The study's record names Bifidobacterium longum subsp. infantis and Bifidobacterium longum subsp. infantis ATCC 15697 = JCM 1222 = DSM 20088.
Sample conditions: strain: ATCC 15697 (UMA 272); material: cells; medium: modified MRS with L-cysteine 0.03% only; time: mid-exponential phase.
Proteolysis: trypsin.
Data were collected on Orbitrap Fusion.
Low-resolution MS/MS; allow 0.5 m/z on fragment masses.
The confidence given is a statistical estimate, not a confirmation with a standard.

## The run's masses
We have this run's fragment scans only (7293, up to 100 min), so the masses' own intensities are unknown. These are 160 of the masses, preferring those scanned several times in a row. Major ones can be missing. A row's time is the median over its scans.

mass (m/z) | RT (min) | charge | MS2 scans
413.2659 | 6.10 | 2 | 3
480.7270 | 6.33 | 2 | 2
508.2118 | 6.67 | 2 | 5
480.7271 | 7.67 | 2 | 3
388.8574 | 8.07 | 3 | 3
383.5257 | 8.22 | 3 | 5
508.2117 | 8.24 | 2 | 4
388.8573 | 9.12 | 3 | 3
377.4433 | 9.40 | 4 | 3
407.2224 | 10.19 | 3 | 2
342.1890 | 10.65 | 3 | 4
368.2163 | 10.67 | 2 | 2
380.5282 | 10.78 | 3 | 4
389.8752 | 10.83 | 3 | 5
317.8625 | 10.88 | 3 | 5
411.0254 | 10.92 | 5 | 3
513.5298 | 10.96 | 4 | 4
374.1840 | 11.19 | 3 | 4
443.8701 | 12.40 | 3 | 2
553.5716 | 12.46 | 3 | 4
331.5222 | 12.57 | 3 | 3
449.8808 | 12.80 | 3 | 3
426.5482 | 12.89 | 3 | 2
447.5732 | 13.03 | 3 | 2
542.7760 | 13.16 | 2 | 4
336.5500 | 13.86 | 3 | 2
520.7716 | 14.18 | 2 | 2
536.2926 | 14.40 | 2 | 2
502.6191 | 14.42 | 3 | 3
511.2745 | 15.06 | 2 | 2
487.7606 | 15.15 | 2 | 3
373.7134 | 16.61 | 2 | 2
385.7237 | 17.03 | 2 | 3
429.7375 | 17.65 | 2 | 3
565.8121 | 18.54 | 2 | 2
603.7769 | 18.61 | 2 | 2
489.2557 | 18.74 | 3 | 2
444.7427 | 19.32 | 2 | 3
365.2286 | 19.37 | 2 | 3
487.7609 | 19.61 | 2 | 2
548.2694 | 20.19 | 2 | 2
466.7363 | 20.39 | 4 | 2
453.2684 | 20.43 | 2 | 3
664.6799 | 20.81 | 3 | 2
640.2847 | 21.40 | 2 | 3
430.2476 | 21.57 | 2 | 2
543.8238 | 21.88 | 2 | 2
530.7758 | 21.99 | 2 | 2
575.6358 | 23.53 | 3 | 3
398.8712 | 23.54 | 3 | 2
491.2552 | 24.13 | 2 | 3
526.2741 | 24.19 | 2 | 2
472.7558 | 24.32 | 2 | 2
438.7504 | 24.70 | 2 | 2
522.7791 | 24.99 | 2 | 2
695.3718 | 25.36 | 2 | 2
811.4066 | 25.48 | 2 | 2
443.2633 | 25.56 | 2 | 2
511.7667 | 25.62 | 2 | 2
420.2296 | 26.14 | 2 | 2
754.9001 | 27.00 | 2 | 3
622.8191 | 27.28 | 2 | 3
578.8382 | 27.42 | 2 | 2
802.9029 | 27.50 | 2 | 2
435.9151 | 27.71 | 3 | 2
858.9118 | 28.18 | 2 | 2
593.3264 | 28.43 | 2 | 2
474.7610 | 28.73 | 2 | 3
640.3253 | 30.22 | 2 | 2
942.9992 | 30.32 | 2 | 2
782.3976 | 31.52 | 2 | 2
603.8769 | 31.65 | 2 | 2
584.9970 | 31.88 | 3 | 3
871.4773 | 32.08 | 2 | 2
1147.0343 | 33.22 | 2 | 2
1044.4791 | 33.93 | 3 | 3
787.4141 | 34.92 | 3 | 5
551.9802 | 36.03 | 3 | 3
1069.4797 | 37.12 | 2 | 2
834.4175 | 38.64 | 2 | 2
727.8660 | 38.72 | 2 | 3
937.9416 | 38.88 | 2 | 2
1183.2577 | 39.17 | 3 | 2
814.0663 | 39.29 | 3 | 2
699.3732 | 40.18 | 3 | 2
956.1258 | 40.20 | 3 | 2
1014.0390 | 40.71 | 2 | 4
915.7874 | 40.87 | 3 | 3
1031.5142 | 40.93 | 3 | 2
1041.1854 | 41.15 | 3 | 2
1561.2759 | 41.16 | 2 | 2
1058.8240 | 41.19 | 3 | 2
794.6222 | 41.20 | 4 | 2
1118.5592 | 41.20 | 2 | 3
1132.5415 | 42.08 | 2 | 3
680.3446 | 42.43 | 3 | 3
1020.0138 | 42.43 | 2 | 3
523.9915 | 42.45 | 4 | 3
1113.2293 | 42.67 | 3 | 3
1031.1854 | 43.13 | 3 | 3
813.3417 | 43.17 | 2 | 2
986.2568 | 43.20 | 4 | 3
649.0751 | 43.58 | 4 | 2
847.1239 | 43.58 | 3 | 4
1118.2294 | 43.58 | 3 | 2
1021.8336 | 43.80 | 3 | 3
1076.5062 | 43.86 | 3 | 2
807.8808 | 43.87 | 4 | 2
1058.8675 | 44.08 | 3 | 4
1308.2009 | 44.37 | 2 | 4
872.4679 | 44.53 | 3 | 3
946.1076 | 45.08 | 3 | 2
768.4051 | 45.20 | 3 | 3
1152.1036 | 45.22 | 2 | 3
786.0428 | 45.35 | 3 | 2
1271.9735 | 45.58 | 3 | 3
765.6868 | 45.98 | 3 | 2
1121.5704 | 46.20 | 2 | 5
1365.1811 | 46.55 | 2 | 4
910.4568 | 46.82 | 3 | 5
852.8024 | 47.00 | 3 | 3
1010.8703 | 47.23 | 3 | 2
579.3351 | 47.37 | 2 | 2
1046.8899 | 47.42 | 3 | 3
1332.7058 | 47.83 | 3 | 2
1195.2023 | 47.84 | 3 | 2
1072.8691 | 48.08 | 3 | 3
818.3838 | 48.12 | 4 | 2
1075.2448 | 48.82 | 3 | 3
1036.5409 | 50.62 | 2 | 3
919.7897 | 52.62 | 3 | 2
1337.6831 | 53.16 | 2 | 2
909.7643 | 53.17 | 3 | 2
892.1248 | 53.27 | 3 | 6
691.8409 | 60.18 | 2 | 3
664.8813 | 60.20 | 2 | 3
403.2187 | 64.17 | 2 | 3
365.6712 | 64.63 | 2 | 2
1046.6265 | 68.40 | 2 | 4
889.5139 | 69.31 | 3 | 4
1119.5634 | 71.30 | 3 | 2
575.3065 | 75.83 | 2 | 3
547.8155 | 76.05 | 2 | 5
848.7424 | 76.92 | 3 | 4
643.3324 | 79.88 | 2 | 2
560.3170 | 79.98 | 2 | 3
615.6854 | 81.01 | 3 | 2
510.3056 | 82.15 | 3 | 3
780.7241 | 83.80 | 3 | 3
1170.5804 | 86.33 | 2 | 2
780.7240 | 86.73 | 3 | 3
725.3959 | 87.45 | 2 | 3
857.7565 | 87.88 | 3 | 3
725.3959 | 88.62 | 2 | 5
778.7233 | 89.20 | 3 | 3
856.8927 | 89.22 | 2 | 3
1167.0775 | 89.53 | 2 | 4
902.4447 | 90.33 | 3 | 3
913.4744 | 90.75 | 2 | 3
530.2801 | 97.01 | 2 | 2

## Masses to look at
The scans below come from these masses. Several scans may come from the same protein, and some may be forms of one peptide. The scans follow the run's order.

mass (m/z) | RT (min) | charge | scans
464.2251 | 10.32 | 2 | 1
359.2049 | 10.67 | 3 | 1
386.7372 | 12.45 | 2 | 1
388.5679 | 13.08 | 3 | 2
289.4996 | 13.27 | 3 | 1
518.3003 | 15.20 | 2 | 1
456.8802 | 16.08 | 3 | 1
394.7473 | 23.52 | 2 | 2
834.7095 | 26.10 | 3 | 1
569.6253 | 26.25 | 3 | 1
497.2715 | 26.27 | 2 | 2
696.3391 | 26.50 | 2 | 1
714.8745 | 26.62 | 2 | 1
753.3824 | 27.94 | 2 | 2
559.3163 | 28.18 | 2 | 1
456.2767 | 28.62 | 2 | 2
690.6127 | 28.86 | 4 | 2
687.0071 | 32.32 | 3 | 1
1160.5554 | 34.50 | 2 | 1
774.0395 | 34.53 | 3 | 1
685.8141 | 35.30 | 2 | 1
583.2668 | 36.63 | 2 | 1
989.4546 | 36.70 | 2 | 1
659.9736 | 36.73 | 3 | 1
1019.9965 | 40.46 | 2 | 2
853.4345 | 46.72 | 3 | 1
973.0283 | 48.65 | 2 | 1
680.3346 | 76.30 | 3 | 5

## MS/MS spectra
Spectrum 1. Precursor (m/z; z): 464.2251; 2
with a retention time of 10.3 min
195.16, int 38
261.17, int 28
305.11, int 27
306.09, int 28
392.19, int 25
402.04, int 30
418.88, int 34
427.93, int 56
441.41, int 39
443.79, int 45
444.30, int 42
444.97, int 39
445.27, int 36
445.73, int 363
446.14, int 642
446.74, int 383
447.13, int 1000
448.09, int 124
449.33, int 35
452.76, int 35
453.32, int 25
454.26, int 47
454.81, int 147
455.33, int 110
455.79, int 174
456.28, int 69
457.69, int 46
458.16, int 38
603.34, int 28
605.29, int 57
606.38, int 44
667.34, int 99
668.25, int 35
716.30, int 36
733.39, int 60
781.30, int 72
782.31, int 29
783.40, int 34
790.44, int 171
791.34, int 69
Labelled peaks:
261.17: y2 +NK
447.13: y3 +W
605.29: y5 +SA
733.39: y6 +Q
790.44: y7 +G
195.16: b2 +HG
667.34: b6
781.30: b7 +N
716.30: y6-NH3
305.11: b3-H2O
306.09: b3-NH3
392.19: b4-H2O
455.33: precursor-H2O++
448.09: y3 isotope
668.25: b6 isotope
782.31: b7 isotope
791.34: y7 isotope
Assignment: HGQSAWNK (99%)
Source protein: 2,3-bisphosphoglycerate-dependent phosphoglycerate mutase (gpmA, B7GUR7)

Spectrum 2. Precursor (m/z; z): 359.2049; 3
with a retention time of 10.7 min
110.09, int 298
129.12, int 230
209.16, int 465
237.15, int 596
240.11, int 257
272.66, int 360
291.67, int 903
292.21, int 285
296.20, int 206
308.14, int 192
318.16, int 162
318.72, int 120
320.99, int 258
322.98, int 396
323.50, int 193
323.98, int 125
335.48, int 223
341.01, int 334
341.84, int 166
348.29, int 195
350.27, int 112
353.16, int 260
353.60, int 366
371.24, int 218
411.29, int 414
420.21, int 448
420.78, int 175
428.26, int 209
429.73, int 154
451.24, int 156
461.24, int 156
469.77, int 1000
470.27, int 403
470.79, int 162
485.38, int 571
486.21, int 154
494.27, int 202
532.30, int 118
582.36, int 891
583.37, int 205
Labelled peaks:
371.24: y3 +PVR
428.26: y4 +G
485.38: y5 +G
582.36: y6 +P
291.67: y6++
420.21: y8++ +EK
469.77: y9++ +V
237.15: b2 +HV
494.27: b4 +EK
296.20: b5++ +P
451.24: b9++
209.16: a2
110.09: immonium H
486.21: y5 isotope
583.37: y6 isotope
Assignment: HVEKPGGPVR (99%)
Source protein: Alanine racemase (Blon_1997, B7GUB8)

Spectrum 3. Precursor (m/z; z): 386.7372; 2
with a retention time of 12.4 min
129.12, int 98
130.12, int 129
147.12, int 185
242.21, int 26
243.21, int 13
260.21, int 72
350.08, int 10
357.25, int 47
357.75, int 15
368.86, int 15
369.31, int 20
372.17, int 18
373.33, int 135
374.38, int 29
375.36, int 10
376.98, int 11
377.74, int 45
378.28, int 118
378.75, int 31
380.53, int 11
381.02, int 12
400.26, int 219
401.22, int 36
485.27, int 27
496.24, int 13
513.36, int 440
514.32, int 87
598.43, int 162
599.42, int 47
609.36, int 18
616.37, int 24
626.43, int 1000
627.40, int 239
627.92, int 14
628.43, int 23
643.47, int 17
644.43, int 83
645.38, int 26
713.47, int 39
Labelled peaks:
147.12: y1 +K
260.21: y2 +L
373.33: y3 +L
616.37: y6 +GGE
400.26: b4
513.36: b5 +L
626.43: b6 +L
130.12: y1-NH3
242.21: y2-H2O
129.12: a1 or y1-H2O
598.43: y6-H2O or a6
377.74: precursor-H2O++
374.38: y3 isotope
401.22: b4 isotope
514.32: b5 isotope
627.40: b6 isotope
Assignment: RGGELLK (70%)
Source protein: 2,3-bisphosphoglycerate-dependent phosphoglycerate mutase (gpmA, B7GUR7), if the peptide is right

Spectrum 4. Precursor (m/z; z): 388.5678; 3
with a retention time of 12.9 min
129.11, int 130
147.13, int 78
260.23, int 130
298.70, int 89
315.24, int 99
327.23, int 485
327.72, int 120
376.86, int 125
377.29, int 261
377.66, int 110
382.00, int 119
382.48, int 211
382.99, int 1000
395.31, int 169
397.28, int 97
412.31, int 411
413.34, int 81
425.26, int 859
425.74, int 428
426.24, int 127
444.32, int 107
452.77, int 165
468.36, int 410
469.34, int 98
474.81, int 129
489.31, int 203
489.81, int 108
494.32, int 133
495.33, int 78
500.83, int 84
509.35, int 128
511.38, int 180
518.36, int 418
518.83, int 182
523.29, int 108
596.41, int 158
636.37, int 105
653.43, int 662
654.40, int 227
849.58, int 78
Labelled peaks:
147.13: y1 +K
260.23: y2 +I
397.28: y3 +H
468.36: y4 +A
596.41: y5 +Q
298.70: y5++
653.43: y6 +G
327.23: y6++
376.86: y7++ +V
849.58: y8 +P
425.26: y8++
474.81: y9++ +V
518.36: y10++ +S
315.24: b3 +KSV
412.31: b4 +P
511.38: b5 +V
452.77: b9++
129.11: y1-H2O
636.37: y6-NH3
395.31: b4-NH3
494.32: b5-NH3
509.35: b10++ or y10-H2O++
382.99: precursor-H2O+++
413.34: b4 isotope
469.34: y4 isotope
654.40: y6 isotope
Assignment: KSVPVGQAHIK (99%)
Source protein: Small ribosomal subunit protein uS11 (rpsK, B7GNB5)

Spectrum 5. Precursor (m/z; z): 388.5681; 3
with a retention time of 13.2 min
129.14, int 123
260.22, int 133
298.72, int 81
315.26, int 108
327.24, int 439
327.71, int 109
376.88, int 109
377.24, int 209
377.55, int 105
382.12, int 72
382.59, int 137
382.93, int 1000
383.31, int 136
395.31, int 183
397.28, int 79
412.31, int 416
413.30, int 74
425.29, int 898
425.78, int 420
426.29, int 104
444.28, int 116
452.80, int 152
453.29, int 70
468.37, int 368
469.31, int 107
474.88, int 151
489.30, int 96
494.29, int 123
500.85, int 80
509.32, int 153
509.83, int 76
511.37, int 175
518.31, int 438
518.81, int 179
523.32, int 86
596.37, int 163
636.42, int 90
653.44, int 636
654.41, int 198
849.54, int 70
The same precursor as scan 4 and at about the same time. Shared peaks include that scan's y5++, y6, y6++, y7++, y8, y8++, y9++ and y10++.
Labelled peaks:
260.22: y2 +IK
397.28: y3 +H
468.37: y4 +A
596.37: y5 +Q
298.72: y5++
653.44: y6 +G
327.24: y6++
376.88: y7++ +V
849.54: y8 +P
425.29: y8++
474.88: y9++ +V
518.31: y10++ +S
315.26: b3 +KSV
412.31: b4 +P
511.37: b5 +V
452.80: b9++
129.14: y1-H2O
636.42: y6-NH3
395.31: b4-NH3
494.29: b5-NH3
509.32: b10++ or y10-H2O++
382.93: precursor-H2O+++
413.30: b4 isotope
469.31: y4 isotope
654.41: y6 isotope
Assignment: KSVPVGQAHIK (99%)
Source protein: Small ribosomal subunit protein uS11 (rpsK, B7GNB5)

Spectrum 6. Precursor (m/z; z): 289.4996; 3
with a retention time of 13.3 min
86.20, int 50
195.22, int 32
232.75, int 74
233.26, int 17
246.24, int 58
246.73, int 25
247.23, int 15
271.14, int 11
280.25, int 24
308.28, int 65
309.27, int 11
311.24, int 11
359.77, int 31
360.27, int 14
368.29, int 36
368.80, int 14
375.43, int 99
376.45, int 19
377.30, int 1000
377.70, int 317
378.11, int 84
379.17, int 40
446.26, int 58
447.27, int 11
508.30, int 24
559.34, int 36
Labelled peaks:
246.24: y2 +AR
375.43: y3 +E
446.26: y4 +A
559.34: y5 +I
377.30: y7++ +GH
308.28: b3 +IGH
246.73: b5++ +IA
368.29: y7-H2O++
376.45: y3 isotope
447.27: y4 isotope
Assignment: IGHIAEAR (99%)
Source protein: Pyridoxal 5'-phosphate synthase subunit PdxS (pdxS, B7GUB5)

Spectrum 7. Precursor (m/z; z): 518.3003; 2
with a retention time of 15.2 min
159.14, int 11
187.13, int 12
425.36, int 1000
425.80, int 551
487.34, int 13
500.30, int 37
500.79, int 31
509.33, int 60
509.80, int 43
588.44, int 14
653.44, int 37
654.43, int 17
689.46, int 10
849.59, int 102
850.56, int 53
Compared with scan 4, this peptide measures about 128.10 Da lighter. Recurring here: scan 4's y6, y8 and y8++. Moved by the same mass: that scan's b3 to 187.13 (b2 here).
Labelled peaks:
653.44: y6
849.59: y8 +PV
425.36: y8++
187.13: b2 +SV
159.14: a2
509.33: precursor-H2O++
654.43: y6 isotope
850.56: y8 isotope
Assignment: SVPVGQAHIK (60%)
Source protein: Small ribosomal subunit protein uS11 (rpsK, B7GNB5), if the peptide is right

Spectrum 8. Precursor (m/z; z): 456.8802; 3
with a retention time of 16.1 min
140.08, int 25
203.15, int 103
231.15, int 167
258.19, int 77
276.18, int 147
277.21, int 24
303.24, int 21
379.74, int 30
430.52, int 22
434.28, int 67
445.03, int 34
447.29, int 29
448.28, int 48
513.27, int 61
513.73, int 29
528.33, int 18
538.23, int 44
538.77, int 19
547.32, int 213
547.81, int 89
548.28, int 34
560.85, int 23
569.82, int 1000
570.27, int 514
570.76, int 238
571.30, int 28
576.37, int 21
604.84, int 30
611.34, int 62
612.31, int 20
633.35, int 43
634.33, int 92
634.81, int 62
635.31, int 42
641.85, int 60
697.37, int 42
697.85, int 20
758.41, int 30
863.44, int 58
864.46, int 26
Labelled peaks:
276.18: y2 +EK
448.28: y4 +GD
513.27: y8++
569.82: y9++ +I
634.33: y10++ +E
231.15: b2 +TE
758.41: b6
379.74: b6++
547.32: b9++ +YGD
258.19: y2-H2O
203.15: a2
Assignment: TEIREEYGDEK (99%)
Source protein: 2,3-bisphosphoglycerate-dependent phosphoglycerate mutase (gpmA, B7GUR7)

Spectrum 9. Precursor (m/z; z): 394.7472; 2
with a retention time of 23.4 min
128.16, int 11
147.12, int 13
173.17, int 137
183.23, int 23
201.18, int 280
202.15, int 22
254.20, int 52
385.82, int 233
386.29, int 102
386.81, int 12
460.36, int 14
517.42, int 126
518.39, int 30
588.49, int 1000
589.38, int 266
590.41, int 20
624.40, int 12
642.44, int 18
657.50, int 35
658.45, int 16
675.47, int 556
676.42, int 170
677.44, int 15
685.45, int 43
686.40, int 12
Labelled peaks:
147.12: y1 +K
517.42: y5
588.49: y6 +A
675.47: y7 +S
201.18: b2 +IS
642.44: b7
657.50: y7-H2O
183.23: b2-H2O
254.20: b3-H2O
624.40: b7-H2O
173.17: a2
385.82: precursor-H2O++
518.39: y5 isotope
589.38: y6 isotope
676.42: y7 isotope
Assignment: ISAGSLLK (99%)
Source protein: DNA-binding protein HB1 (hup, P17615)

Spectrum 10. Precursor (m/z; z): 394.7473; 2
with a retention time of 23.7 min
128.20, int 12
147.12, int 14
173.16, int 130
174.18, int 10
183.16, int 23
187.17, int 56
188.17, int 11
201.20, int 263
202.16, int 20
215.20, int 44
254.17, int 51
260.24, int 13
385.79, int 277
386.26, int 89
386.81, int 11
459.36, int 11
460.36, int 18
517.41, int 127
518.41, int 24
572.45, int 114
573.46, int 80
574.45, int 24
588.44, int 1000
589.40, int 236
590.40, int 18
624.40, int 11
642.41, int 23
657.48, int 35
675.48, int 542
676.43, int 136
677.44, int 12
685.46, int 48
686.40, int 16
The same precursor as scan 9 and at about the same time. Recurring here: scan 9's b2, b7, y1, y5, y6 and y7.
Labelled peaks:
147.12: y1 +K
260.24: y2 +L
517.41: y5 +GSL
588.44: y6 +A
675.48: y7 +S
201.20: b2 +IS
642.41: b7
657.48: y7-H2O
183.16: b2-H2O
254.17: b3-H2O
173.16: a2
385.79: precursor-H2O++
518.41: y5 isotope
589.40: y6 isotope
676.43: y7 isotope
Assignment: ISAGSLLK (99%)
Source protein: DNA-binding protein HB1 (hup, P17615)

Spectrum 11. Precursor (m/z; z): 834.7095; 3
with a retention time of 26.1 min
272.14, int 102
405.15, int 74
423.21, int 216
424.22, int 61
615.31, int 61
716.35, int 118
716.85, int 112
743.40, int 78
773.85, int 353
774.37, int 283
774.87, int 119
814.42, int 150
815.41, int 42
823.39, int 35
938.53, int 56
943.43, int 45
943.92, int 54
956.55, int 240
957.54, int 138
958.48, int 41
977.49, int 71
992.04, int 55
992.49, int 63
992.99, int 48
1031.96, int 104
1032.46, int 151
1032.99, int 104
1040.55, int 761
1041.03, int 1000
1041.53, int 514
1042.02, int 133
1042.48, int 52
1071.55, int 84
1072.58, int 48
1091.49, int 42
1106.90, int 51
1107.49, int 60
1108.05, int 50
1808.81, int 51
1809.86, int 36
Labelled peaks:
272.14: y2 +PR
615.31: y5 +NND
743.40: y6 +Q
814.42: y7 +A
977.49: y8 +Y
716.35: y12++
773.85: y13++ +D
943.92: y16++ +PEI
992.04: y17++ +P
1040.55: y18++ +P
1091.49: y19++ +T
423.21: b4
956.55: b9
1071.55: b10 +D
405.15: b4-H2O
938.53: b9-H2O
1106.90: b20-H2O++
1031.96: y18-NH3++ or y18-H2O++
424.22: b4 isotope
957.54: b9 isotope
1072.58: b10 isotope
Assignment: SYATPPPEIDPNDQYAQNNDPR (99%)
Source protein: 2,3-bisphosphoglycerate-dependent phosphoglycerate mutase (gpmA, B7GUR7)

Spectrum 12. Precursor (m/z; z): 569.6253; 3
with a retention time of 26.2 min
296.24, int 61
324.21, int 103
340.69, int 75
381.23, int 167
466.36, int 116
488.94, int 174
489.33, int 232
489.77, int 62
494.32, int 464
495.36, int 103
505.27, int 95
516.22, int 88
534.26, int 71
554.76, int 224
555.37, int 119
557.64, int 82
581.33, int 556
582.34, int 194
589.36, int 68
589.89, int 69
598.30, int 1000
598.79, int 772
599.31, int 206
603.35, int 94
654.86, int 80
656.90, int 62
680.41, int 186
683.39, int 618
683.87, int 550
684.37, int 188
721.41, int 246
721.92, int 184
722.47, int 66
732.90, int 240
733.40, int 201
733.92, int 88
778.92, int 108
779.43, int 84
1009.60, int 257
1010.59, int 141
Labelled peaks:
581.33: y5
680.41: y6 +V
340.69: y6++
598.30: y10++
654.86: y11++ +L
683.39: y12++ +G
732.90: y13++ +V
589.36: y10-H2O++
324.21: b3-H2O
381.23: b4-H2O
494.32: b5-H2O
505.27: b9-H2O++
554.76: b10-H2O++
495.36: b5-H2O isotope
582.34: y5 isotope
Assignment: ELVGLRDDEVYEAAK (90%)
Source protein: Pyridoxal 5'-phosphate synthase subunit PdxS (pdxS, B7GUB5)

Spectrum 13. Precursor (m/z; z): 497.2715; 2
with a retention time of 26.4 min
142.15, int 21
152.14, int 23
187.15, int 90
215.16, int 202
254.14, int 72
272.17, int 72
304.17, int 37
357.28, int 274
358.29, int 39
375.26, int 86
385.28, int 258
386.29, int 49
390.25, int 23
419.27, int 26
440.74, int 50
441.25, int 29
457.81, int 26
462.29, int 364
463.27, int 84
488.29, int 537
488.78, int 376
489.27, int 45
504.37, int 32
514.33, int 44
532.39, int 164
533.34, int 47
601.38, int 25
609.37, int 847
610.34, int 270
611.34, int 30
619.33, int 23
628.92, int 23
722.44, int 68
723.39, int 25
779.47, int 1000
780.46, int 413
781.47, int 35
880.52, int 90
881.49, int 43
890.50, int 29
Labelled peaks:
304.17: y2 +ER
375.26: y3 +A
462.29: y4 +S
609.37: y5 +F
722.44: y6 +L
779.47: y7 +G
390.25: y7++
880.52: y8 +T
440.74: y8++
215.16: b2 +LT
272.17: b3 +G
385.28: b4 +L
532.39: b5 +F
619.33: b6 +S
254.14: b3-H2O
514.33: b5-H2O
601.38: b6-H2O
187.15: a2
504.37: a5
357.28: y3-H2O or a4
488.29: precursor-H2O++
386.29: b4 isotope
463.27: y4 isotope
533.34: b5 isotope
610.34: y5 isotope
723.39: y6 isotope
780.46: y7 isotope
881.49: y8 isotope
Assignment: LTGLFSAER (99%)
Source protein: DNA-binding protein HB1 (hup, P17615)

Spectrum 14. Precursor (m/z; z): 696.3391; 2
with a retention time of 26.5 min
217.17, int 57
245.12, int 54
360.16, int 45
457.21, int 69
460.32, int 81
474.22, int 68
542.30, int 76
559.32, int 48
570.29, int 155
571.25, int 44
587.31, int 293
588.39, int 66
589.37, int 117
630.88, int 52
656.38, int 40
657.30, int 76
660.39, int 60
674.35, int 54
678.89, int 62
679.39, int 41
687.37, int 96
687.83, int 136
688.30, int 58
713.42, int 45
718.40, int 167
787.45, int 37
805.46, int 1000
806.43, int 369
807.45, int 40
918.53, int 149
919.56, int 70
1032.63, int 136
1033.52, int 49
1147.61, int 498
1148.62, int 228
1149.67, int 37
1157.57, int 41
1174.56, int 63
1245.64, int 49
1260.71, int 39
Labelled peaks:
460.32: y4
589.37: y5 +E
718.40: y6 +E
805.46: y7 +S
918.53: y8 +L
1032.63: y9 +N
1147.61: y10 +D
1260.71: y11 +L
630.88: y11++
245.12: b2 +ML
360.16: b3 +D
474.22: b4 +N
587.31: b5 +L
674.35: b6 +S
1174.56: b10
1245.64: b11 +A
787.45: y7-H2O
457.21: b4-NH3
570.29: b5-NH3
656.38: b6-H2O
657.30: b6-NH3
1157.57: b10-NH3
217.17: a2
559.32: a5
687.37: precursor-H2O++
588.39: b5 isotope
806.43: y7 isotope
919.56: y8 isotope
1148.62: y10 isotope
Assignment: MLDNLSEEEIAK (99%)
Source protein: 2,3-bisphosphoglycerate-dependent phosphoglycerate mutase (gpmA, B7GUR7)

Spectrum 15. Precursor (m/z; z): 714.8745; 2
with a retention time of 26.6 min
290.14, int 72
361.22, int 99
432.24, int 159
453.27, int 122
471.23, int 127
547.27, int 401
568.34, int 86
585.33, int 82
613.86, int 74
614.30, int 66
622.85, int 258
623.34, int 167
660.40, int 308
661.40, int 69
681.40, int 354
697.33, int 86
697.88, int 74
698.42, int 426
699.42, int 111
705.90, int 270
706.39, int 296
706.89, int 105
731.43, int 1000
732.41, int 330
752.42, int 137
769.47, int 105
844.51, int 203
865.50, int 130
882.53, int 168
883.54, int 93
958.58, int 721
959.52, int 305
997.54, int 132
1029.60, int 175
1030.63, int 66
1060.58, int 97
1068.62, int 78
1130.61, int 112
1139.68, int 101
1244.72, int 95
Labelled peaks:
290.14: y2 +DR
361.22: y3 +A
432.24: y4 +A
547.27: y5 +D
660.40: y6 +L
731.43: y7 +A
844.51: y8 +I
958.58: y9 +N
1029.60: y10 +A
1130.61: y11 +T
1244.72: y12 +N
622.85: y12++
471.23: b5
585.33: b6 +N
698.42: b7 +I
769.47: b8 +A
882.53: b9 +L
997.54: b10 +D
1068.62: b11 +A
1139.68: b12 +A
613.86: y12-H2O++
453.27: b5-H2O
568.34: b6-NH3
681.40: b7-NH3
752.42: b8-NH3
865.50: b9-NH3
705.90: precursor-H2O++
661.40: y6 isotope
699.42: b7 isotope
732.41: y7 isotope
883.54: b9 isotope
959.52: y9 isotope
1030.63: y10 isotope
Assignment: AINTANIALDAADR (99%)
Source protein: 2,3-bisphosphoglycerate-dependent phosphoglycerate mutase (gpmA, B7GUR7)

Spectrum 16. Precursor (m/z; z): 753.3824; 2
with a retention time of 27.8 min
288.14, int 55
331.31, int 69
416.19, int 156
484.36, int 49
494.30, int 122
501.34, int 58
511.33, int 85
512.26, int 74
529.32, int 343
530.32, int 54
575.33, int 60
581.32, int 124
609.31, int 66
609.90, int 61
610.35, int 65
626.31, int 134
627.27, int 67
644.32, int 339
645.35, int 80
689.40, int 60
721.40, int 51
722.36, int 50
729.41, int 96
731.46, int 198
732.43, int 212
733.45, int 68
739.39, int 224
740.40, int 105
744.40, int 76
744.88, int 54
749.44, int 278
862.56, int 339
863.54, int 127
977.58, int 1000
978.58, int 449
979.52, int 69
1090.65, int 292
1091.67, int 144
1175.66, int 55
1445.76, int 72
Labelled peaks:
331.31: y3 +GVR
494.30: y4 +Y
581.32: y5 +S
749.44: y7 +PA
862.56: y8 +I
977.58: y9 +D
1090.65: y10 +I
609.90: y11++ +Q
288.14: b3 +TGE
416.19: b4 +Q
529.32: b5 +I
644.32: b6 +D
1175.66: b11
731.46: y7-H2O
732.43: y7-NH3
511.33: b5-H2O
626.31: b6-H2O
739.39: b7-H2O
501.34: a5
729.41: a7
744.40: precursor-H2O++
530.32: b5 isotope
645.35: b6 isotope
733.45: y7-NH3 isotope
863.54: y8 isotope
978.58: y9 isotope
1091.67: y10 isotope
Assignment: TGEQIDIPASYGVR (99%)
Source protein: DNA-binding protein HB1 (hup, P17615)

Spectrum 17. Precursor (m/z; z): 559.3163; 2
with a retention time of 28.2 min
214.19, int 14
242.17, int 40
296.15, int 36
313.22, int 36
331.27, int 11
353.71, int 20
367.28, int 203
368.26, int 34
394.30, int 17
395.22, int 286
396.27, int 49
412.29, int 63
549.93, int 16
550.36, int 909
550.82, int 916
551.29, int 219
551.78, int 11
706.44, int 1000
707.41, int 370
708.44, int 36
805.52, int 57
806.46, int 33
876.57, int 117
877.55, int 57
Labelled peaks:
331.27: y3 +LAK
706.44: y6 +PYD
805.52: y7 +V
876.57: y8 +A
242.17: b2 +QL
412.29: b4 +AV
296.15: b3-NH3
394.30: b4-H2O
395.22: b4-NH3
214.19: a2
550.36: precursor-H2O++
396.27: b4-NH3 isotope
707.41: y6 isotope
806.46: y7 isotope
877.55: y8 isotope
Assignment: QLAVPYDLAK (90%)
Source protein: Pyridoxal 5'-phosphate synthase subunit PdxS (pdxS, B7GUB5)

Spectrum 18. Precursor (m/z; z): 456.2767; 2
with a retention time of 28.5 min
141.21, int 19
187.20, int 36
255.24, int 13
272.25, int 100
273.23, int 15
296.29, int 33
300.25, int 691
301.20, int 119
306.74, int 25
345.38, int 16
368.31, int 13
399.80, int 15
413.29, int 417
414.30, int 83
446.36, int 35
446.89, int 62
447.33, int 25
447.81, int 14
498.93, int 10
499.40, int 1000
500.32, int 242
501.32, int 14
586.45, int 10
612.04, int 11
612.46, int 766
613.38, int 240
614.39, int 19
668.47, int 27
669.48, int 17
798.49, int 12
Labelled peaks:
499.40: y4
612.46: y5 +I
306.74: y5++
300.25: b2 +LW
413.29: b3 +I
272.25: a2
414.30: b3 isotope
500.32: y4 isotope
613.38: y5 isotope
Assignment: LWIPVQR (90%)
Source protein: 2,3-bisphosphoglycerate-dependent phosphoglycerate mutase (gpmA, B7GUR7)

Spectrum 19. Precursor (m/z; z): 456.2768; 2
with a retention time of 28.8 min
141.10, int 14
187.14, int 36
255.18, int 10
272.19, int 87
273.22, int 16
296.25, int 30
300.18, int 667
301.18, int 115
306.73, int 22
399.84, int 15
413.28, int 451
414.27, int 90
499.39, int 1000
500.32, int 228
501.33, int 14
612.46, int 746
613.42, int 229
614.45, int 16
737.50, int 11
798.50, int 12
The same precursor as scan 18 and at about the same time. Shared peaks include scan 18's b2, b3, y4, y5 and y5++.
Labelled peaks:
499.39: y4
612.46: y5 +I
306.73: y5++
300.18: b2 +LW
413.28: b3 +I
737.50: b6 +PVQ
272.19: a2
414.27: b3 isotope
500.32: y4 isotope
613.42: y5 isotope
Assignment: LWIPVQR (99%)
Source protein: 2,3-bisphosphoglycerate-dependent phosphoglycerate mutase (gpmA, B7GUR7)

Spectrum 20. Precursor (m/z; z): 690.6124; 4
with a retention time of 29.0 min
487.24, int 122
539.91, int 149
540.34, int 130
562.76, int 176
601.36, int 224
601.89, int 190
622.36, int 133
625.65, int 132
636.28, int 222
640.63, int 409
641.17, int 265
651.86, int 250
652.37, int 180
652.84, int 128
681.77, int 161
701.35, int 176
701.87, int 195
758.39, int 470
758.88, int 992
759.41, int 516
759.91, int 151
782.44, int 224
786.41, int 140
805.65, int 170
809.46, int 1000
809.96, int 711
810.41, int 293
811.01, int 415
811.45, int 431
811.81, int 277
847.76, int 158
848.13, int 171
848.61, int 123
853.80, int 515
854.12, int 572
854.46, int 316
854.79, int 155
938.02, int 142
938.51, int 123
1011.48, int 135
Labelled peaks:
651.86: y12++
701.35: y13++ +V
758.88: y14++ +D
809.46: y15++ +T
938.02: y18++ +GSI
811.45: y24+++
854.12: y25+++ +Q
487.24: b5
786.41: b8 +GLE
622.36: b13++
1011.48: b11-H2O
Assignment: SLQSAGLEVGSITDVTPQAHN[Deamidated]GVRPPK (85%) / SLQSAGLEVGSITDVTPQ[Deamidated]AHNGVRPPK (5%)
Source protein: Small ribosomal subunit protein uS11 (rpsK, B7GNB5)

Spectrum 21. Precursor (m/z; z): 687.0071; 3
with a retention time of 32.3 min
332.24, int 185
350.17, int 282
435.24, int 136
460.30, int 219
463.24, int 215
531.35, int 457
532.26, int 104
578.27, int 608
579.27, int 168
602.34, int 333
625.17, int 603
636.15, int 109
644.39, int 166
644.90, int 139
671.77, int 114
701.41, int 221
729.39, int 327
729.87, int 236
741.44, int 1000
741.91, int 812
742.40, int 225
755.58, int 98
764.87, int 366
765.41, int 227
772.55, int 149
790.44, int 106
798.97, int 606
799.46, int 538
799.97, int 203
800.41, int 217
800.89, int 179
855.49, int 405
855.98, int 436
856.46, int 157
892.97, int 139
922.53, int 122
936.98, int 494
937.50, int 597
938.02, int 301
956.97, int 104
Labelled peaks:
332.24: y3 +GQK
460.30: y4 +Q
531.35: y5 +A
602.34: y6 +A
701.41: y7 +V
772.55: y8 +A
741.44: y17++
798.97: y18++ +D
855.49: y19++ +L
936.98: y20++ +Y
350.17: b3 +GEY
463.24: b4 +L
578.27: b5 +D
644.39: b14++
729.39: b16++ +AV
764.87: b17++ +A
892.97: b20++ +AQG
956.97: b21++ +Q
435.24: a4
532.26: y5 isotope
579.27: b5 isotope
Assignment: GEYLDPEAAAAGAAAVAAQGQK (90%)
Source protein: 2,3-bisphosphoglycerate-dependent phosphoglycerate mutase (gpmA, B7GUR7)

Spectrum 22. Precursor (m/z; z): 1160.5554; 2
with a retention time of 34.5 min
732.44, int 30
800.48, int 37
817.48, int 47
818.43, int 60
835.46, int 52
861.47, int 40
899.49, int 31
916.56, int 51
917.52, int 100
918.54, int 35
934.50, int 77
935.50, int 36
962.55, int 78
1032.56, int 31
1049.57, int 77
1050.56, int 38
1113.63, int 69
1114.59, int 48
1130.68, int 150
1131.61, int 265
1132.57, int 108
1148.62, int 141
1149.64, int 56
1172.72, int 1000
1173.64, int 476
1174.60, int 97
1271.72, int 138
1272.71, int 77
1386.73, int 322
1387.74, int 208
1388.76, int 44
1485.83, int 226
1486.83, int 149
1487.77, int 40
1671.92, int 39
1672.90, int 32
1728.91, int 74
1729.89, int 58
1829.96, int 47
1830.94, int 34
Labelled peaks:
732.44: y7
861.47: y8 +E
962.55: y9 +T
1172.72: y11 +PL
1271.72: y12 +V
1386.73: y13 +D
1485.83: y14 +V
1671.92: y15 +W
1728.91: y16 +G
1829.96: y17 +T
835.46: b7
934.50: b8 +V
1049.57: b9 +D
1148.62: b10 +V
817.48: b7-H2O
818.43: b7-NH3
916.56: b8-H2O
917.52: b8-NH3
1032.56: b9-NH3
1130.68: b10-H2O
1131.61: b10-NH3
918.54: b8-NH3 isotope
935.50: b8 isotope
1050.56: b9 isotope
1132.57: b10-NH3 isotope
1149.64: b10 isotope
1173.64: y11 isotope
1272.71: y12 isotope
1387.74: y13 isotope
1486.83: y14 isotope
1672.90: y15 isotope
1729.89: y16 isotope
1830.94: y17 isotope
Assignment: TNQFTGWVDVPLTEQGEAEAK (99%)
Source protein: 2,3-bisphosphoglycerate-dependent phosphoglycerate mutase (gpmA, B7GUR7)

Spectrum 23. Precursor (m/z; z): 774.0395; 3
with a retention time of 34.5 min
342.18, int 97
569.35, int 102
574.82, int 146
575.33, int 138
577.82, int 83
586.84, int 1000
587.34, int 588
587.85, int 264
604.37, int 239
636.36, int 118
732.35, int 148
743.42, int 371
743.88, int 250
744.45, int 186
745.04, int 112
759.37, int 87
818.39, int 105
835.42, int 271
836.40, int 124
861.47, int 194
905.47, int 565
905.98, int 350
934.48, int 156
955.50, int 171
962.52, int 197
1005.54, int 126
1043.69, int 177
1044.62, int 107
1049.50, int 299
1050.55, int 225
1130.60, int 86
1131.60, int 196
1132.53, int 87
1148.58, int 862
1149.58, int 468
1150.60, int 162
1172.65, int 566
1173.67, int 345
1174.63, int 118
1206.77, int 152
Same neutral mass as scan 22, at another charge and at about the same time. Recurring here: that scan's b7, b8, b9, b10, y7, y8, y9 and y11.
Labelled peaks:
604.37: y6
732.35: y7 +Q
861.47: y8 +E
962.52: y9 +T
1172.65: y11 +PL
586.84: y11++
636.36: y12++ +V
743.42: y14++ +VD
835.42: b7
934.48: b8 +V
1049.50: b9 +D
1148.58: b10 +V
574.82: b10++
577.82: y11-H2O++
818.39: b7-NH3
1130.60: b10-H2O
1131.60: b10-NH3
1050.55: b9 isotope
1132.53: b10-NH3 isotope
1149.58: b10 isotope
1173.67: y11 isotope
Assignment: TNQFTGWVDVPLTEQGEAEAK (90%)
Source protein: 2,3-bisphosphoglycerate-dependent phosphoglycerate mutase (gpmA, B7GUR7)

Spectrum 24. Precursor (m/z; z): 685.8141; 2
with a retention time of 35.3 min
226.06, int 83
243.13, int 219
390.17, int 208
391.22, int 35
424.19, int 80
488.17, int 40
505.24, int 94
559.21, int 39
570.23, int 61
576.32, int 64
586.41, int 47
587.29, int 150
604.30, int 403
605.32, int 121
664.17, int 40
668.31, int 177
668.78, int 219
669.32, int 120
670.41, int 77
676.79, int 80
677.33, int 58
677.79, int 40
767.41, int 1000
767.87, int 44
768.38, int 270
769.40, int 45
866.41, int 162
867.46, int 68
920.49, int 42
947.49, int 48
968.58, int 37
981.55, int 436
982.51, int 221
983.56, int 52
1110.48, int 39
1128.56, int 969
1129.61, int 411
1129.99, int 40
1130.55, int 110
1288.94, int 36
Labelled peaks:
424.19: y4
767.41: y7 +PFV
866.41: y8 +V
981.55: y9 +D
1128.56: y10 +F
243.13: b2 +NQ
390.17: b3 +F
505.24: b4 +D
604.30: b5 +V
947.49: b8 +PFV
1110.48: y10-H2O
226.06: b2-NH3
488.17: b4-NH3
586.41: b5-H2O
587.29: b5-NH3
576.32: a5
676.79: precursor-H2O++
391.22: b3 isotope
605.32: b5 isotope
867.46: y8 isotope
982.51: y9 isotope
1129.61: y10 isotope
Assignment: NQFDVPFVC[+45.9877]GAK (90%)
Source protein: Pyridoxal 5'-phosphate synthase subunit PdxS (pdxS, B7GUB5)

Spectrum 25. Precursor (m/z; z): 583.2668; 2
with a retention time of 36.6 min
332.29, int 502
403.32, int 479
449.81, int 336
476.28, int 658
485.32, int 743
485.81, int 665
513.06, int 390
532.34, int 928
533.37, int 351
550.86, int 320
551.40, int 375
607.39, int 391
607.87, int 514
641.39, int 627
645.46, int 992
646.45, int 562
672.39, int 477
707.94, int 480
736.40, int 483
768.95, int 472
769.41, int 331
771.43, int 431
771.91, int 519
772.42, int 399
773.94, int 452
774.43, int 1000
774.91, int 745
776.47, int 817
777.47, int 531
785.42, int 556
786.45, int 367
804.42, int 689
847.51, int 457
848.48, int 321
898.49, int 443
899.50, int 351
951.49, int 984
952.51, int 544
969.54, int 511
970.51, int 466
Labelled peaks:
641.39: y5
804.42: y6 +Y
951.49: y7 +F
672.39: b5
952.51: y7 isotope
Assignment: DVFYFDGFR (90%)
Source protein: Phosphate transport regulator (Blon_1634, B7GSD3)

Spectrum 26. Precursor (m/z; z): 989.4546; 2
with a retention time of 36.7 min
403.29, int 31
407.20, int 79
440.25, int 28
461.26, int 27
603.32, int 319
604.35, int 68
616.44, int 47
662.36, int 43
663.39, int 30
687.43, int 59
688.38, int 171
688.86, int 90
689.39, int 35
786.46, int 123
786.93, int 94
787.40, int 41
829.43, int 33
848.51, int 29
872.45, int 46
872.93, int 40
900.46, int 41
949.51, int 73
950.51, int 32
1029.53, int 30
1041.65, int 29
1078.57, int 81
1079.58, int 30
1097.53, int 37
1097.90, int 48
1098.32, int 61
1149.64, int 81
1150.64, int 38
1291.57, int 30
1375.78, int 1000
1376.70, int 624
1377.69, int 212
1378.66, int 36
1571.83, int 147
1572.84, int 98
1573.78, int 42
Labelled peaks:
403.29: y3 +VER
616.44: y5 +NV
687.43: y6 +A
949.51: y8 +C[+45.9877]L
1078.57: y9 +E
1149.64: y10 +A
1375.78: y12 +PE
688.38: y12++
1571.83: y14 +PV
786.46: y14++
407.20: b4
603.32: b6 +PV
829.43: b8 +PE
900.46: b9 +A
1029.53: b10 +E
1291.57: b12 +C[+45.9877]L
604.35: b6 isotope
950.51: y8 isotope
1079.58: y9 isotope
1150.64: y10 isotope
1376.70: y12 isotope
1572.84: y14 isotope
Assignment: YAGDPVPEAEC[+45.9877]LANVVER (90%)
Source protein: 2,3-bisphosphoglycerate-dependent phosphoglycerate mutase (gpmA, B7GUR7)

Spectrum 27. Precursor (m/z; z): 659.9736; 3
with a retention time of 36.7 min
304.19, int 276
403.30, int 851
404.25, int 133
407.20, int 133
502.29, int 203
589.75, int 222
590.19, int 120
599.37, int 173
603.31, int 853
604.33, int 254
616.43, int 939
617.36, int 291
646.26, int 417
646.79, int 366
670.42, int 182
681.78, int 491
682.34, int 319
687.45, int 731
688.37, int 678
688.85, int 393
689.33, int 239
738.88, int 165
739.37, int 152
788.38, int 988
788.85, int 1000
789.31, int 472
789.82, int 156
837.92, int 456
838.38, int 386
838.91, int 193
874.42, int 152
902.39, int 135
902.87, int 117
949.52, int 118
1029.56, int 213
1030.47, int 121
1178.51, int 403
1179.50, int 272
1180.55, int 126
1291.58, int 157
Same neutral mass as scan 26, at another charge and at about the same time. The peaks in common include scan 26's b4, b6, b10, b12, y3, y5, y6 and y8.
Labelled peaks:
304.19: y2 +ER
403.30: y3 +V
502.29: y4 +V
616.43: y5 +N
687.45: y6 +A
949.52: y8 +C[+45.9877]L
407.20: b4
603.31: b6 +PV
1029.56: b10
1178.51: b11 +C[+45.9877]
589.75: b11++
1291.58: b12 +L
646.26: b12++
681.78: b13++ +A
738.88: b14++ +N
788.38: b15++ +V
837.92: b16++ +V
902.39: b17++ +E
599.37: y5-NH3
670.42: y6-NH3
404.25: y3 isotope
604.33: b6 isotope
617.36: y5 isotope
1030.47: b10 isotope
1179.50: b11 isotope
Assignment: YAGDPVPEAEC[+45.9877]LANVVER (90%)
Source protein: 2,3-bisphosphoglycerate-dependent phosphoglycerate mutase (gpmA, B7GUR7)

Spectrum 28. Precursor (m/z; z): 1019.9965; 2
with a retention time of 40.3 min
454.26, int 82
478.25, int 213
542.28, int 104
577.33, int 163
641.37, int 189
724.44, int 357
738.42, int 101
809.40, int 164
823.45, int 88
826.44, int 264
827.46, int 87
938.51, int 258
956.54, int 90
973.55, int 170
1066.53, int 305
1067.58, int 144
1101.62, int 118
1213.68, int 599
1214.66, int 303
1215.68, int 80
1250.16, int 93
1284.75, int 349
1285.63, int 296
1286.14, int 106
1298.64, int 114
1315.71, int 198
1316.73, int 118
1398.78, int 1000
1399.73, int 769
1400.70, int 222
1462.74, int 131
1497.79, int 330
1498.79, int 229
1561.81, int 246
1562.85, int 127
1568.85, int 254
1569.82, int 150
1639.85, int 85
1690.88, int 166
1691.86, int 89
Labelled peaks:
478.25: y4
577.33: y5 +V
724.44: y6 +F
823.45: y7 +V
938.51: y8 +D
1066.53: y9 +Q
1213.68: y10 +F
1284.75: y11 +A
1398.78: y12 +N
1497.79: y13 +V
1568.85: y14 +A
1639.85: y15 +A
542.28: b6
641.37: b7 +V
826.44: b9 +NA
973.55: b10 +F
1101.62: b11 +Q
1315.71: b13 +DV
1462.74: b14 +F
1561.81: b15 +V
1690.88: b16 +E
454.26: b5-NH3
738.42: b8-NH3
809.40: b9-NH3
956.54: b10-NH3
1298.64: b13-NH3
827.46: b9 isotope
1067.58: y9 isotope
1214.66: y10 isotope
1285.63: y11 isotope
1316.73: b13 isotope
1399.73: y12 isotope
1498.79: y13 isotope
1562.85: b15 isotope
1569.82: y14 isotope
1691.86: b16 isotope
Assignment: AQAEAAVNAFQDVFVEAMK (99%)
Source protein: DNA-binding protein HB1 (hup, P17615)

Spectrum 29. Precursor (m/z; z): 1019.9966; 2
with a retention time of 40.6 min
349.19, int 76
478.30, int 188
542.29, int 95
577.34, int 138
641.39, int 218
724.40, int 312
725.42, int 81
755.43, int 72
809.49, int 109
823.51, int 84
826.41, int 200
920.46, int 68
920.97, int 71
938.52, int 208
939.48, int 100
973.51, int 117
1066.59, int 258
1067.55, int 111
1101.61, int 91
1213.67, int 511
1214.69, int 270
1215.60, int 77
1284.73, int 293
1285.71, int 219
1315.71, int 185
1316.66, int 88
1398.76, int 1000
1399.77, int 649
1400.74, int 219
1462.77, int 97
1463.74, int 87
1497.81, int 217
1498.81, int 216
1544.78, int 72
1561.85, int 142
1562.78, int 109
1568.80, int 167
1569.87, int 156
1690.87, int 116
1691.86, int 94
Same precursor as scan 28 and at about the same time. Recurring here: scan 28's y7, y8, y9, y10, y11, y12, y13 and y14.
Labelled peaks:
349.19: y3 +AMK
478.30: y4 +E
577.34: y5 +V
724.40: y6 +F
823.51: y7 +V
938.52: y8 +D
1066.59: y9 +Q
1213.67: y10 +F
1284.73: y11 +A
1398.76: y12 +N
1497.81: y13 +V
1568.80: y14 +A
542.29: b6
641.39: b7 +V
755.43: b8 +N
826.41: b9 +A
973.51: b10 +F
1101.61: b11 +Q
1315.71: b13 +DV
1462.77: b14 +F
1561.85: b15 +V
1690.87: b16 +E
809.49: b9-NH3
1544.78: b15-NH3
725.42: y6 isotope
939.48: y8 isotope
1067.55: y9 isotope
1214.69: y10 isotope
1285.71: y11 isotope
1316.66: b13 isotope
1399.77: y12 isotope
1463.74: b14 isotope
1498.81: y13 isotope
1562.78: b15 isotope
1569.87: y14 isotope
1691.86: b16 isotope
Assignment: AQAEAAVNAFQDVFVEAMK (99%)
Source protein: DNA-binding protein HB1 (hup, P17615)

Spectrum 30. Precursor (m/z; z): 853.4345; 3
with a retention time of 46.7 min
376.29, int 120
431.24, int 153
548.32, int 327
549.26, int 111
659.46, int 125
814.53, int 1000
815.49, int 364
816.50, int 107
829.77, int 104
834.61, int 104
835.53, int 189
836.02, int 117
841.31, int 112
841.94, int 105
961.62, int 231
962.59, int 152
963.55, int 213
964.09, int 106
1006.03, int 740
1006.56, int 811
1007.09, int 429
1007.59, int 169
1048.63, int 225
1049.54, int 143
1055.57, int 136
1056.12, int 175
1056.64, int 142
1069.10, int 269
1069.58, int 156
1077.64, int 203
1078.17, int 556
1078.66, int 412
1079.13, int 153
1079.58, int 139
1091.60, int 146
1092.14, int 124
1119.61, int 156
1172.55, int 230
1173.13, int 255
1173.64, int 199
Labelled peaks:
814.53: y8
961.62: y9 +F
1048.63: y10 +S
1119.61: y11 +A
1006.03: y19++
1055.57: y20++ +V
1172.55: y22++ +SF
548.32: b5
431.24: b4-H2O
1069.58: a10
549.26: b5 isotope
815.49: y8 isotope
962.59: y9 isotope
1049.54: y10 isotope
Assignment: DVSFVPFYAATQLASFPESLAAAR (90%)
Source protein: HipA-like C-terminal domain-containing protein (Blon_1677, B7GSS3)

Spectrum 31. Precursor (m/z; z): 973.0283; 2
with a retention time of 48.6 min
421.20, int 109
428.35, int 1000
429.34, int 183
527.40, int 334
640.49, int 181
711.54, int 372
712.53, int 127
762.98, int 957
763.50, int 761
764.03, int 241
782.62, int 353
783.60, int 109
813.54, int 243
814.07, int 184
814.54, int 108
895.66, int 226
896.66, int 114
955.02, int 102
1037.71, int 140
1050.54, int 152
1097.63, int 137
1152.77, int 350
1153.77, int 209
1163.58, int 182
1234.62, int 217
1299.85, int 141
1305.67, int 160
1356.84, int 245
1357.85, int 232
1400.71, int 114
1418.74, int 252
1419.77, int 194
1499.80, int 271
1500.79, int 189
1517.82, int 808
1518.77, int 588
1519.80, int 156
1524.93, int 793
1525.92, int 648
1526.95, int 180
Labelled peaks:
428.35: y4
527.40: y5 +V
640.49: y6 +L
711.54: y7 +A
782.62: y8 +A
895.66: y9 +L
1037.71: y11 +AA
1152.77: y12 +D
1299.85: y13 +F
1356.84: y14 +G
1524.93: y16 +PA
762.98: y16++
813.54: y17++ +T
421.20: b4
1050.54: b11
1163.58: b12 +L
1234.62: b13 +A
1305.67: b14 +A
1418.74: b15 +L
1517.82: b16 +V
1400.71: b15-H2O
1499.80: b16-H2O
429.34: y4 isotope
712.53: y7 isotope
783.60: y8 isotope
896.66: y9 isotope
1153.77: y12 isotope
1357.85: y14 isotope
1419.77: b15 isotope
1518.77: b16 isotope
1525.92: y16 isotope
Assignment: N[Deamidated]GFTPAGFDAALAALVPLAK (95%)
Source protein: Alanine racemase (Blon_1997, B7GUB8)

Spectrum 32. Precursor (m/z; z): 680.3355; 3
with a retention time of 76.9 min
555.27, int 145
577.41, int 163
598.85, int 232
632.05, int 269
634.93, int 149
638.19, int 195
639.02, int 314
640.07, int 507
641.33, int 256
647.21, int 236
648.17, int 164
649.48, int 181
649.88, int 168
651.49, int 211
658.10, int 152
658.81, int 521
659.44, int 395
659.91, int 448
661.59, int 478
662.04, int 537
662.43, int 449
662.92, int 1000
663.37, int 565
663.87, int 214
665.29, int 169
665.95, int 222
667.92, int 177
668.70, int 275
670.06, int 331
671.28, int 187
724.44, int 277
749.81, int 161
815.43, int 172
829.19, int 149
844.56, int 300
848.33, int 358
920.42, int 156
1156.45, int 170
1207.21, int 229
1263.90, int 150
Same neutral mass as scan 29, in a different charge state, but 36 min later. The peaks in common include scan 29's b7, y5 and y6.
Labelled peaks:
577.41: y5
724.44: y6 +F
749.81: y13++
641.33: b7
658.81: b13++
649.48: b13-H2O++
920.42: y17++ or y8-H2O
Assignment: AQAEAAVNAFQDVFVEAMK (90%)
Source protein: DNA-binding protein HB1 (hup, P17615)

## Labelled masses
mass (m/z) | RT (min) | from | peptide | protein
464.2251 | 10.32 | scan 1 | HGQSAWNK | gpmA
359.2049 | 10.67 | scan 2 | HVEKPGGPVR | Alanine racemase (B7GUB8)
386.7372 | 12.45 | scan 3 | RGGELLK (uncertain) | gpmA, if the peptide is right
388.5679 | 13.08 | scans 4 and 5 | KSVPVGQAHIK | rpsK
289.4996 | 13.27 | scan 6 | IGHIAEAR | pdxS
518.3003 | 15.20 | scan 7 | SVPVGQAHIK (uncertain) | rpsK, if the peptide is right
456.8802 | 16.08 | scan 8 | TEIREEYGDEK | gpmA
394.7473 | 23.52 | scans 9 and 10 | ISAGSLLK | hup
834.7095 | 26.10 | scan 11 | SYATPPPEIDPNDQYAQNNDPR | gpmA
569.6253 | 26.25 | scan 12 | ELVGLRDDEVYEAAK | pdxS
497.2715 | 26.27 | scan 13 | LTGLFSAER | hup
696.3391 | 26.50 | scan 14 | MLDNLSEEEIAK | gpmA
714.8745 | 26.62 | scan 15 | AINTANIALDAADR | gpmA
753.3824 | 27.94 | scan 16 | TGEQIDIPASYGVR | hup
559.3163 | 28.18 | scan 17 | QLAVPYDLAK | pdxS
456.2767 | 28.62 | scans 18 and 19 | LWIPVQR | gpmA
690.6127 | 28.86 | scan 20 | SLQSAGLEVGSITDVTPQAHN[Deamidated]GVRPPK (site uncertain) | rpsK
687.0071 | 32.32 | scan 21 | GEYLDPEAAAAGAAAVAAQGQK | gpmA
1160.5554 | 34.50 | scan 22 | TNQFTGWVDVPLTEQGEAEAK | gpmA
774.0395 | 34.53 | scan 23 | TNQFTGWVDVPLTEQGEAEAK | gpmA
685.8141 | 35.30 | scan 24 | NQFDVPFVC[+45.9877]GAK | pdxS
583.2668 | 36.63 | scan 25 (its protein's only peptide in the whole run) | DVFYFDGFR | Phosphate transport regulator (B7GSD3) (rests on one peptide)
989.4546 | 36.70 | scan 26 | YAGDPVPEAEC[+45.9877]LANVVER | gpmA
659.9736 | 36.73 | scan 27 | YAGDPVPEAEC[+45.9877]LANVVER | gpmA
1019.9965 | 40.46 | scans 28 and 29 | AQAEAAVNAFQDVFVEAMK | hup
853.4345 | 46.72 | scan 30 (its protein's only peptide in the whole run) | DVSFVPFYAATQLASFPESLAAAR | HipA-like C-terminal domain-containing protein (B7GSS3) (rests on one peptide)
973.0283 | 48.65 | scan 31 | N[Deamidated]GFTPAGFDAALAALVPLAK | Alanine racemase (B7GUB8)
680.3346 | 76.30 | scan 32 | AQAEAAVNAFQDVFVEAMK | hup

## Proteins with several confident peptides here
- Scans 1, 8, 11, 14, 15, 18, 19, 21, 22, 23, 26 and 27: 9 peptides of 2,3-bisphosphoglycerate-dependent phosphoglycerate mutase (gpmA, B7GUR7). These scans cover residues 10-38, 62-82, 100-110, 117-156, 190-201 and 225-246 of its 246 residues. Scan 3 may belong here too.
- Scans 2 and 31: 2 peptides of Alanine racemase (Blon_1997, B7GUB8). These scans cover residues 166-185 and 340-349 of its 452 residues.
- Scans 4, 5 and 20: 2 peptides of Small ribosomal subunit protein uS11 (rpsK, B7GNB5). These scans cover residues 17-27 and 102-128 of its 132 residues. Scan 7 may belong here too.
- Scans 6, 12, 17 and 24: 4 peptides of Pyridoxal 5'-phosphate synthase subunit PdxS (pdxS, B7GUB5). These scans cover residues 83-90, 118-129 and 172-196 of its 291 residues.
- Scans 9, 10, 13, 16, 28, 29 and 32: 4 peptides of DNA-binding protein HB1 (hup, P17615). These scans cover residues 21-39, 46-54 and 67-88 of its 93 residues.